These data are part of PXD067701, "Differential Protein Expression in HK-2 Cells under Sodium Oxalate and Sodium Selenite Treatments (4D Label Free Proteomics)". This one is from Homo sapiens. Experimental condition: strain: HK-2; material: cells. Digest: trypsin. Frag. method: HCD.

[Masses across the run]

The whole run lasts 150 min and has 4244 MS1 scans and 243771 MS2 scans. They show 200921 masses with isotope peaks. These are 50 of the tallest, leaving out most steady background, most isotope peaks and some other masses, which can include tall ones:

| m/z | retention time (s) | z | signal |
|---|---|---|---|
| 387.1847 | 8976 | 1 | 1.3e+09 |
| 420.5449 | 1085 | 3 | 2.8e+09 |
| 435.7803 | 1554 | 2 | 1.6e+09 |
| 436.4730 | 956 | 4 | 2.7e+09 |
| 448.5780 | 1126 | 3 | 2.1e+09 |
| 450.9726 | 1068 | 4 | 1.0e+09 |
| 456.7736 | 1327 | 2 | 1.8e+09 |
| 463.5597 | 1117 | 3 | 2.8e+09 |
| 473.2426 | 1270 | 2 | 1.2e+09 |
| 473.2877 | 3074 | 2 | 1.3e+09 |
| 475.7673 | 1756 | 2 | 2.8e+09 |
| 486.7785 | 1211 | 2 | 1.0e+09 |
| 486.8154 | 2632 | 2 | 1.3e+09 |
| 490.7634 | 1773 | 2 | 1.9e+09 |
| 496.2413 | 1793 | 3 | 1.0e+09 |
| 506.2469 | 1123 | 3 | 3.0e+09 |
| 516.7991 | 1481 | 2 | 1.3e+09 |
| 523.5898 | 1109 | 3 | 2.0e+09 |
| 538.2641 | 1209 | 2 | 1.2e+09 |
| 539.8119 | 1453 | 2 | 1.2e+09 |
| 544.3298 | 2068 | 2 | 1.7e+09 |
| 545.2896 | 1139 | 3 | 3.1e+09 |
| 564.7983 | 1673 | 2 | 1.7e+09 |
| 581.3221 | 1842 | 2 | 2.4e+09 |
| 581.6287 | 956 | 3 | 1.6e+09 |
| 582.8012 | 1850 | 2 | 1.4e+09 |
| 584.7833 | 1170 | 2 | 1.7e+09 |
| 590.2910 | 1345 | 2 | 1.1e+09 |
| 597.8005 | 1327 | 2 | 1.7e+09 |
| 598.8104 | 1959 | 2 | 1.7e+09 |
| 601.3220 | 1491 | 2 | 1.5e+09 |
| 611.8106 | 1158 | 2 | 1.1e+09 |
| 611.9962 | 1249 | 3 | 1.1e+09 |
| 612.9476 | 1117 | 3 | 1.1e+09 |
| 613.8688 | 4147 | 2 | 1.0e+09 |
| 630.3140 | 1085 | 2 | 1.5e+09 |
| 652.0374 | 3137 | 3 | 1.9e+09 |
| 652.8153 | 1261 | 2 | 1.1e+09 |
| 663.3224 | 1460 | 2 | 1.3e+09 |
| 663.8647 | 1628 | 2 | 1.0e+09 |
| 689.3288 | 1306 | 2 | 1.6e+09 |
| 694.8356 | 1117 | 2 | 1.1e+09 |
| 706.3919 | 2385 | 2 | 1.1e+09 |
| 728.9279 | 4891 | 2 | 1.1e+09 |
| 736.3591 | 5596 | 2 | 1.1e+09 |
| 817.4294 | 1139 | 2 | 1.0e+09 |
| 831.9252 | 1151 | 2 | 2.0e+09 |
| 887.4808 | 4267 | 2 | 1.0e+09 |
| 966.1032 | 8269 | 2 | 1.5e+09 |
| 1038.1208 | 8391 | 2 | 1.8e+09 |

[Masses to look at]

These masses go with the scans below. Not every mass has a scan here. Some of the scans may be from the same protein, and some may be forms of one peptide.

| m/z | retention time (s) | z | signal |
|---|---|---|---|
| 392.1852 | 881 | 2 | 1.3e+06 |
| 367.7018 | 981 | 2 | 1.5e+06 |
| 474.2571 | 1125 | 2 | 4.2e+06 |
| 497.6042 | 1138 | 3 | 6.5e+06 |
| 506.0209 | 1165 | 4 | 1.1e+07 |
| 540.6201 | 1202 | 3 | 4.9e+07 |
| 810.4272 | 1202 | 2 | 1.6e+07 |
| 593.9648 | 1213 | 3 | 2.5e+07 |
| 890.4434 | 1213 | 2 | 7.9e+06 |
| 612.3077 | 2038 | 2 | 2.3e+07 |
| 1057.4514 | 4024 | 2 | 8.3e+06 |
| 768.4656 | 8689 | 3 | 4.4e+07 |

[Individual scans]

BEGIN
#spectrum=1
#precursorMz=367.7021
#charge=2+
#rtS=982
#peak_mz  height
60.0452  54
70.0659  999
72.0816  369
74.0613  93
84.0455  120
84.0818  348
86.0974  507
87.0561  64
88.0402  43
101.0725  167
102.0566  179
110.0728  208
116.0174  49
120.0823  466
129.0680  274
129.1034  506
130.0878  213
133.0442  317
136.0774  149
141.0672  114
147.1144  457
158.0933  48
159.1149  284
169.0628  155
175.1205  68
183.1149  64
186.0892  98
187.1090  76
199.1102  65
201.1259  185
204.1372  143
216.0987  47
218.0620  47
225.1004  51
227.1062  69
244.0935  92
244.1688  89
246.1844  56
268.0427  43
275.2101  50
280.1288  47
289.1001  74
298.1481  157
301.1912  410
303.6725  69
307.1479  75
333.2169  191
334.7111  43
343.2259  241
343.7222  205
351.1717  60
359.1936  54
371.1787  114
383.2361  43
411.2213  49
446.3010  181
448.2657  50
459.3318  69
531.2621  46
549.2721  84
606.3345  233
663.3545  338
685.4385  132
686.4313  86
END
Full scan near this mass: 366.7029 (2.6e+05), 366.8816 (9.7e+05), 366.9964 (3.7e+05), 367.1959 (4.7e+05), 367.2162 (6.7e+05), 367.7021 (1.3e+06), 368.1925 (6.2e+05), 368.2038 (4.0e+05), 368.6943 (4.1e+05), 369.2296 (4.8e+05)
Rank 1: AGC(+57.02)LSVK
How sure: 0.99
Matched peaks:
60.0452  Imm-S
72.0816  Imm-V
84.0818  Imm-K-NH3
86.0974  Imm-L/I
101.0725  a2
129.0680  b2
129.1034  y1-H2O
130.0878  y1-NH3
133.0442  Imm-C(cam)
147.1144  y1
246.1844  y2
289.1001  b3
303.6725  y5 2+
333.2169  y3
446.3010  y4
606.3345  y5
663.3545  y6

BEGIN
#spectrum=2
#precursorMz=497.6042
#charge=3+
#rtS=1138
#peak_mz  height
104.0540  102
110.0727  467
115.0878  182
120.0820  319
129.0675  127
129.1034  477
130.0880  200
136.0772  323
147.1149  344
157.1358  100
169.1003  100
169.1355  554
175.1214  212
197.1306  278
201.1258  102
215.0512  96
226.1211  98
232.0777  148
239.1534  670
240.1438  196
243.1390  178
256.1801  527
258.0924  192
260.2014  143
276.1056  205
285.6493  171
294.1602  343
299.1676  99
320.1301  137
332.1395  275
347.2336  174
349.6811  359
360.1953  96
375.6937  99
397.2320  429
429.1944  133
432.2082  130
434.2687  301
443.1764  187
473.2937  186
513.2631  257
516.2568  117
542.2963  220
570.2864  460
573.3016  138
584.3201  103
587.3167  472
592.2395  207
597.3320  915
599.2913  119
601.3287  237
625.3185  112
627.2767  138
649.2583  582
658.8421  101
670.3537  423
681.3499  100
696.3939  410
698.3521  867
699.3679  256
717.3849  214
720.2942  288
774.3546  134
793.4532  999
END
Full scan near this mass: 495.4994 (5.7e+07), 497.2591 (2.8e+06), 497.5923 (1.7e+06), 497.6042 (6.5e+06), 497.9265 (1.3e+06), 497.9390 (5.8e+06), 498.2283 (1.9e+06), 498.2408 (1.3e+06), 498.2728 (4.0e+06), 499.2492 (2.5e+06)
Rank 1: VRPC(+57.02)GQPVYSSLK
How sure: 0.99
Matched peaks:
120.0820  b2-NH3 2+
129.1034  y1-H2O
130.0880  y1-NH3
136.0772  Imm-Y
147.1149  y1
169.1355  internal PV-CO
197.1306  internal PV
201.1258  internal SL
226.1211  internal QP
239.1534  b2-NH3
256.1801  b2
258.0924  internal PC(+57.02)
260.2014  y2
285.6493  b5 2+
299.1676  y5 2+
347.2336  y3
349.6811  b6 2+
360.1953  internal PVY
397.2320  y7 2+
434.2687  y4
443.1764  internal PC(+57.02)GQ
513.2631  b4
542.2963  a5
570.2864  b5
597.3320  y5
670.3537  a6
696.3939  y6
698.3521  b6
793.4532  y7

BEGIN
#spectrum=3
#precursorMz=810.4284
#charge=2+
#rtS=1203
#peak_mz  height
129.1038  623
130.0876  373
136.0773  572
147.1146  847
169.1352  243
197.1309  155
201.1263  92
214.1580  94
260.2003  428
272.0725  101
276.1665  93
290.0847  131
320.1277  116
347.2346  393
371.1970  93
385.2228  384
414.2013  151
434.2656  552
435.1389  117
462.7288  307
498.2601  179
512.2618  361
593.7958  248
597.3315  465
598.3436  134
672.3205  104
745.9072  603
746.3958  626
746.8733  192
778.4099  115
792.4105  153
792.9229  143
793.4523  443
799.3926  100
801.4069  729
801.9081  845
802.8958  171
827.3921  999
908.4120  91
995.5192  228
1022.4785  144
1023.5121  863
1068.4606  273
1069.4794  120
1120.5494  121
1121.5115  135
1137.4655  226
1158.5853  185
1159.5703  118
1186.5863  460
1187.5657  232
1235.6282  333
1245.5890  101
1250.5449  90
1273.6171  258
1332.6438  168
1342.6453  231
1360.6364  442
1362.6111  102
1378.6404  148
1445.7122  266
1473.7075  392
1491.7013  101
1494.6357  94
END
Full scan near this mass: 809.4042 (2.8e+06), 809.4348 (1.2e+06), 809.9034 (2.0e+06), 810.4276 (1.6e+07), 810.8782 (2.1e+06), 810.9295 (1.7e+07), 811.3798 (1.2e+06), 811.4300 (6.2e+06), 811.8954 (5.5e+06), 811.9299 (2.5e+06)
Relative to scan 2, the neutral mass is about 129.05 Da heavier. Shared peaks include that scan's y1, y2, y3, y4, y5 and y7. Shifted by that mass, divided by the ion's charge: that scan's b2 to 385.2228 (b3 here), b6 to 827.3921 (b7 here), b6 2+ to 414.2013 (b7 2+ here).
Rank 1: EVRPC(+57.02)GQPVYSSLK
How sure: 0.99
Matched peaks:
129.1038  y1-H2O
130.0876  y1-NH3
136.0773  Imm-Y
147.1146  y1
169.1352  internal PV-CO
197.1309  internal PV
201.1263  a2
260.2003  y2
347.2346  y3
385.2228  b3
414.2013  b7 2+
434.2656  y4
462.7288  b8 2+
512.2618  b9 2+
593.7958  b10 2+
597.3315  y5
672.3205  b12-NH3 2+
745.9072  y13 2+
793.4523  y7
799.3926  a7
801.4069  precursor-H2O 2+
801.9081  precursor-NH3 2+
827.3921  b7
995.5192  a9
1023.5121  b9
1120.5494  y10-H2O
1158.5853  a10
1186.5863  b10
1235.6282  y11
1273.6171  b11
1332.6438  a12
1342.6453  b12-H2O
1360.6364  b12
1473.7075  b13

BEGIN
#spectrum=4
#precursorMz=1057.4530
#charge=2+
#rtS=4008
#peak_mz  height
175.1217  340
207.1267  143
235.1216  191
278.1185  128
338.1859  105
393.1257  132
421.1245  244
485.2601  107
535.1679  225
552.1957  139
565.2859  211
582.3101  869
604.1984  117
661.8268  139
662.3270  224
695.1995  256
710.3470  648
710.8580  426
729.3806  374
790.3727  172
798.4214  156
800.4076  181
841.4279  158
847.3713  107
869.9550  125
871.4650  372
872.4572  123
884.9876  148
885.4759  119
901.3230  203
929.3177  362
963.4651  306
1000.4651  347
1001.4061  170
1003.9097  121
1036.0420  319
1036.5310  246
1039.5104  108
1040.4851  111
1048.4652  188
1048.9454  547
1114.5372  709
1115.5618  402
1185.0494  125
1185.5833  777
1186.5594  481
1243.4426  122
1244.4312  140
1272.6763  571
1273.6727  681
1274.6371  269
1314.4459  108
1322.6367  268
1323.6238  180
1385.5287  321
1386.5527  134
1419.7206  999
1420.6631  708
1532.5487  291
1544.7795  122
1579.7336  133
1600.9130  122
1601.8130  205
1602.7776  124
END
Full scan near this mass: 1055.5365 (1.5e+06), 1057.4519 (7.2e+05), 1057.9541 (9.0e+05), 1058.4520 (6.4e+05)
Rank 1: C(+57.02)N(-17.03)YNC(+57.02)PHANEAAFPFYR
How sure: 0.60
Runners-up: C(+57.02)NYN(-17.03)C(+57.02)PHANEAAFPFYR (prob. 0.10); something else (prob. 0.30)
The fragments leave the site open.
Matched peaks for the first candidate:
175.1217  y1
338.1859  y2
393.1257  a3
421.1245  b3
485.2601  y3
535.1679  b4
565.2859  y4-NH3
582.3101  y4
661.8268  y11 2+
662.3270  y11 2+ 13C
695.1995  b5
710.3470  y12 2+
729.3806  y5
790.3727  y13 2+
800.4076  y6
847.3713  y14 2+
871.4650  y7
901.3230  a7
929.3177  b7
1048.9454  precursor-NH3 2+
1114.5372  y9
1185.5833  y10
1243.4426  b10
1314.4459  b11
1322.6367  y11
1385.5287  b12
1419.7206  y12
1532.5487  b13
1579.7336  y13

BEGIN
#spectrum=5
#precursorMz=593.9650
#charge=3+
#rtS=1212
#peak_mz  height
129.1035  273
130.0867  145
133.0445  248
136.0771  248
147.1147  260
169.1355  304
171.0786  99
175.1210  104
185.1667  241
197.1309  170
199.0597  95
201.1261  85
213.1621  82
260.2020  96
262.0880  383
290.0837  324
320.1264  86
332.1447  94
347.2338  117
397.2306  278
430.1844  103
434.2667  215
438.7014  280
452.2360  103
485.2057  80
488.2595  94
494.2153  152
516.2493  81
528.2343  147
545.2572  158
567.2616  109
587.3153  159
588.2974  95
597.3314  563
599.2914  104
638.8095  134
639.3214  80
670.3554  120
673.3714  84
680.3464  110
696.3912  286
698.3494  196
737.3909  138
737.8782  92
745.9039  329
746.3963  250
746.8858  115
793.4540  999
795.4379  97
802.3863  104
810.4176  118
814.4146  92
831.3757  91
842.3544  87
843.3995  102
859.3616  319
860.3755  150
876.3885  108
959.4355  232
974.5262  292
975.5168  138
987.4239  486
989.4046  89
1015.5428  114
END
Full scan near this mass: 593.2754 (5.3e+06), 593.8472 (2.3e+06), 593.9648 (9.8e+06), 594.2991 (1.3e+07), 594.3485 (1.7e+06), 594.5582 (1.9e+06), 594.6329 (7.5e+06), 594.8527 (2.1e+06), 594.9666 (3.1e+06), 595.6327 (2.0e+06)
Relative to scan 3, the neutral mass is about 160.03 Da heavier. Recurring here: that scan's y1, y2, y3, y4, y5, y7 and y13 2+. Moved by the same mass, divided by the ion's charge: that scan's b3 to 545.2572 (b4 here), b7 to 987.4239 (b8 here), b7 2+ to 494.2153 (b8 2+ here).
Rank 1: C(+57.02)EVRPC(+57.02)GQPVYSSLK
How sure: 0.99
Matched peaks:
129.1035  y1-H2O
130.0867  y1-NH3
133.0445  a1
136.0771  Imm-Y
147.1147  y1
169.1355  internal PV-CO
197.1309  internal PV
201.1261  internal SL
260.2020  y2
262.0880  a2
290.0837  b2
347.2338  y3
397.2306  y7 2+
430.1844  b7 2+
434.2667  y4
485.2057  b8-H2O 2+
488.2595  internal QPVY
494.2153  b8 2+
528.2343  b4-NH3
545.2572  b4
597.3314  y5
696.3912  y6
737.3909  y13-NH3 2+
745.9039  y13 2+
793.4540  y7
810.4176  y14 2+
859.3616  b7
959.4355  a8
987.4239  b8

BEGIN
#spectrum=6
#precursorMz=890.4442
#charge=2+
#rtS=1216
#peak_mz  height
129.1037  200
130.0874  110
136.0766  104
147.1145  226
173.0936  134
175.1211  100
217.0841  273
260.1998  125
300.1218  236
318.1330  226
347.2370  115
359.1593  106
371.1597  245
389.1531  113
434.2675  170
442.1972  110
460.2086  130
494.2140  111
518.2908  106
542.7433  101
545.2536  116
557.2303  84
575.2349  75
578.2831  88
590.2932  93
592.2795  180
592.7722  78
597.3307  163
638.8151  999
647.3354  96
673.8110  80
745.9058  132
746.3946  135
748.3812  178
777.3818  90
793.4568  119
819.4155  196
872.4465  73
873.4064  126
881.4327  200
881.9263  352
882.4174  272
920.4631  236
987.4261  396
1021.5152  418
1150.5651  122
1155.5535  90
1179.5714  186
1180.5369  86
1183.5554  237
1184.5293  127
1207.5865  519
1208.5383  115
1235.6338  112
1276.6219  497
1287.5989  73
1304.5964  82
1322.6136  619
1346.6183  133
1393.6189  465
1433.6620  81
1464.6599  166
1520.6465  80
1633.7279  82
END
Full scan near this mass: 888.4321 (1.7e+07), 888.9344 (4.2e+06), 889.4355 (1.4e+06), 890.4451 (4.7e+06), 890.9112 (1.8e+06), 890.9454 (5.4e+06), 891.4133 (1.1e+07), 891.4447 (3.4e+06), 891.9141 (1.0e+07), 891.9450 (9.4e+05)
Same neutral mass as scan 5, in a different charge state and at about the same time. Shared peaks include that scan's b8 2+, y1, y2, y3, y4, y5, y7 and y13 2+.
Rank 1: C(+57.02)EVRPC(+57.02)GQPVYSSLK
How sure: 0.99
Matched peaks:
129.1037  y1-H2O
130.0874  y1-NH3
136.0766  Imm-Y
147.1145  y1
260.1998  y2
347.2370  y3
389.1531  b3
434.2675  y4
494.2140  b8 2+
542.7433  b9 2+
545.2536  b4
592.2795  b10 2+
597.3307  y5
673.8110  b11 2+
745.9058  y13 2+
793.4568  y7
881.4327  precursor-H2O 2+
881.9263  precursor-NH3 2+
987.4261  b8
1155.5535  a10
1183.5554  b10
1235.6338  y11
1346.6183  b11
1433.6620  b12

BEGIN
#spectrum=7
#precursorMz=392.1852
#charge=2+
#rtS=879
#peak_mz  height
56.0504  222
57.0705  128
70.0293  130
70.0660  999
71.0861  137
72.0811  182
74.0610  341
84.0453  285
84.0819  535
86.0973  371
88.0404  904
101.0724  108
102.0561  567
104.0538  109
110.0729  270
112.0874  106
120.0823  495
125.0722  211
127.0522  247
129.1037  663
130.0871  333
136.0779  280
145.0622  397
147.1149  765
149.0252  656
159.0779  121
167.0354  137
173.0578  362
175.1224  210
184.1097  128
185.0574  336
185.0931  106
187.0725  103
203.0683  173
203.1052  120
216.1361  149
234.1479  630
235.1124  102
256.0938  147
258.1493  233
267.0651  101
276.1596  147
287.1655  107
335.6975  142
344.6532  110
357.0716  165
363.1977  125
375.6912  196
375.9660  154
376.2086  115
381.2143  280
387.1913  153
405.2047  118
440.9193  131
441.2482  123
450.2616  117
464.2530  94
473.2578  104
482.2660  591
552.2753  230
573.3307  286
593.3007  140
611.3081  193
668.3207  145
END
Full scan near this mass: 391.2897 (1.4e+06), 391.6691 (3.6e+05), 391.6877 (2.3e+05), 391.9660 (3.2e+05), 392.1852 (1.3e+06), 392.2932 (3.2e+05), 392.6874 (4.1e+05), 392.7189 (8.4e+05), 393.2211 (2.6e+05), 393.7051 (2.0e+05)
Rank 1: DGETFSK
How sure: 0.99
Matched peaks:
74.0610  Imm-T
84.0453  Imm-E-H2O
84.0819  Imm-K-NH3
88.0404  a1
102.0561  Imm-E
120.0823  Imm-F
129.1037  y1-H2O
130.0871  y1-NH3
145.0622  a2
147.1149  y1
173.0578  b2
216.1361  y2-H2O
234.1479  y2
381.2143  y3
464.2530  y4-H2O
482.2660  y4
593.3007  y5-H2O
611.3081  y5
668.3207  y6

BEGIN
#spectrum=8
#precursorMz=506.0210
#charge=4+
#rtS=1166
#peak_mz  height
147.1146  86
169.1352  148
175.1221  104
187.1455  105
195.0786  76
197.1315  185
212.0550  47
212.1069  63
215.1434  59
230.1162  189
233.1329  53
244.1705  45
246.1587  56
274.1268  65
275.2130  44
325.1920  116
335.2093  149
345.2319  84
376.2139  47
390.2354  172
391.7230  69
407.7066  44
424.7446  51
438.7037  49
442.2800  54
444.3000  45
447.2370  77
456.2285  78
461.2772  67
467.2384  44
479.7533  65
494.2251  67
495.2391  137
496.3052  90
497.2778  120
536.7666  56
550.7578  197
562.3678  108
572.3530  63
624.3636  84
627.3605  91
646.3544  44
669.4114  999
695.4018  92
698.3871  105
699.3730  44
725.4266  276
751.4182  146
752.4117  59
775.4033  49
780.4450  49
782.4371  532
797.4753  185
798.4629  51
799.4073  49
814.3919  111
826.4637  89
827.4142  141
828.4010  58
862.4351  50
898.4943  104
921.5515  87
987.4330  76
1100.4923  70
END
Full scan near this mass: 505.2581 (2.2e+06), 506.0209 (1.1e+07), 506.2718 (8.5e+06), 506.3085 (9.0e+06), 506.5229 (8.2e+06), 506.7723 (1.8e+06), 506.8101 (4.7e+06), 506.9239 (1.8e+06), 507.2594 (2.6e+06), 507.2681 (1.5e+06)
Rank 1: IC(+57.02)EVRPC(+57.02)GQPVYSSLKK
How sure: 0.90
Matched peaks:
147.1146  y1
274.1268  b2
275.2130  y2
461.2772  y8 2+
550.7578  b9 2+
562.3678  y5
725.4266  y6
751.4182  y13-H2O 2+
921.5515  y8
1100.4923  b9

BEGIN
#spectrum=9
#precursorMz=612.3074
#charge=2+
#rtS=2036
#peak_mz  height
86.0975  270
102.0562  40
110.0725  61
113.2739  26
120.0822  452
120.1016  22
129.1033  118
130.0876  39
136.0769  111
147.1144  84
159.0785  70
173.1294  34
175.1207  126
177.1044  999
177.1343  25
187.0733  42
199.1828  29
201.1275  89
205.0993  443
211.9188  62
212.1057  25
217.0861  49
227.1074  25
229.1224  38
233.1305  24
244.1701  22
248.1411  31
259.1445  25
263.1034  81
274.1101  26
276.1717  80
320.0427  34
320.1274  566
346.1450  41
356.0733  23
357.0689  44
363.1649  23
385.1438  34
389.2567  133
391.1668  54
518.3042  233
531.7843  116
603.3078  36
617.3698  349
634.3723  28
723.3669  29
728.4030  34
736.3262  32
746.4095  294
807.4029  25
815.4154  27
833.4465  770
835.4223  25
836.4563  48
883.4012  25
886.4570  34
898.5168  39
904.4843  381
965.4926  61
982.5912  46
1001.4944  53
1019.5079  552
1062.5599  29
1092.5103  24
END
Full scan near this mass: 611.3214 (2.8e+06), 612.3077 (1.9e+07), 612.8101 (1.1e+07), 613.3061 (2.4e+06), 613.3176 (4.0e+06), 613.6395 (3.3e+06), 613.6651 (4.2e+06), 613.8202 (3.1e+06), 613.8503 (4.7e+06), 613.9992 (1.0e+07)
Rank 1: GFDASEVELTR
How sure: 0.99
Matched peaks:
86.0975  Imm-L/I
102.0562  Imm-E
120.0822  Imm-F
159.0785  internal AS
175.1207  y1
177.1044  a2
187.0733  internal DA
201.1275  internal EV-CO
205.0993  b2
217.0861  internal SE
229.1224  internal EV
259.1445  y2-NH3
263.1034  internal FD
276.1717  y2
320.1274  b3
389.2567  y3
391.1668  b4
518.3042  y4
603.3078  precursor-H2O 2+
617.3698  y5
728.4030  y6-H2O
746.4095  y6
833.4465  y7
904.4843  y8
1001.4944  y9-H2O
1019.5079  y9

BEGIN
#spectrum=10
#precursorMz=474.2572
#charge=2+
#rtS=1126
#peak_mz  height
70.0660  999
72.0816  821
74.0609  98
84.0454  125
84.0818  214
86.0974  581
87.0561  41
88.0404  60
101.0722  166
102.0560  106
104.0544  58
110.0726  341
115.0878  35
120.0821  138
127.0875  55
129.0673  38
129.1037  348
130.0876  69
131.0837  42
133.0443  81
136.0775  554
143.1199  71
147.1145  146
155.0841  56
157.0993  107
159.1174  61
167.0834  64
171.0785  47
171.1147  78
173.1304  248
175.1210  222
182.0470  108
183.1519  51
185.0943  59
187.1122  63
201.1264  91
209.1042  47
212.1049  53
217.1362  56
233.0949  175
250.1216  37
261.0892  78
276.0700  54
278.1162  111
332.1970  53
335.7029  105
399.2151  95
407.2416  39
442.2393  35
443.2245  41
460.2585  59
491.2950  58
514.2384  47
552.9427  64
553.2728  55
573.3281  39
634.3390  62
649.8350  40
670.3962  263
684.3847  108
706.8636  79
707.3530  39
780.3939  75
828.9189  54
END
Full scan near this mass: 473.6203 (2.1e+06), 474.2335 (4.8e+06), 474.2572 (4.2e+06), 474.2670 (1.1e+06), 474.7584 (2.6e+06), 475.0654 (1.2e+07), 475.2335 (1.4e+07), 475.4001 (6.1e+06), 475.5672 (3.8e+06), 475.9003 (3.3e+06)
Rank 1: YNPLQGQK
How sure: 0.80
Runners-up: something else (prob. 0.20)
Matched peaks:
70.0660  Imm-P
84.0454  Imm-Q-NH3
84.0818  Imm-K-NH3
86.0974  Imm-L/I
87.0561  Imm-N
101.0722  Imm-Q
129.1037  y1-H2O
130.0876  y1-NH3
136.0775  Imm-Y
147.1145  y1
250.1216  a2
261.0892  b2-NH3
278.1162  b2
332.1970  y3
335.7029  y6 2+
443.2245  y4-NH3
460.2585  y4
670.3962  y6

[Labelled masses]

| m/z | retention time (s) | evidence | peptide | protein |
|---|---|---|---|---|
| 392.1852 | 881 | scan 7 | DGETFSK | CCN1 |
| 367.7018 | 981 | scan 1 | AGC(+57.02)LSVK | CCN1 |
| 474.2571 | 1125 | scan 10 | YNPLQGQK (uncertain) | CCN1, if the peptide is right |
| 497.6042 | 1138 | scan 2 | VRPC(+57.02)GQPVYSSLK | CCN1 |
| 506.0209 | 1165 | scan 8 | IC(+57.02)EVRPC(+57.02)GQPVYSSLKK | CCN1 |
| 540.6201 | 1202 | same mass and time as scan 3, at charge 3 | EVRPC(+57.02)GQPVYSSLK | CCN1 |
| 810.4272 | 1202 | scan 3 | EVRPC(+57.02)GQPVYSSLK | CCN1 |
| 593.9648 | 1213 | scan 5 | C(+57.02)EVRPC(+57.02)GQPVYSSLK | CCN1 |
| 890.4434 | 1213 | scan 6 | C(+57.02)EVRPC(+57.02)GQPVYSSLK | CCN1 |
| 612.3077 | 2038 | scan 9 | GFDASEVELTR | CCN1 |
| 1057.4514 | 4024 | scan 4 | C(+57.02)N(-17.03)YNC(+57.02)PHANEAAFPFYR (uncertain) | CCN1, if the peptide is right |
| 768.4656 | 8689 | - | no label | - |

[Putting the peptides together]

- Scans 1, 2, 3, 5, 6, 7, 8 and 9: 7 peptides of CCN family member 1 (CCN1, O00622). These scans cover residues 184-194, 266-282, 301-307 and 339-345 of its 381 residues. Scans 4 and 10 may belong here too.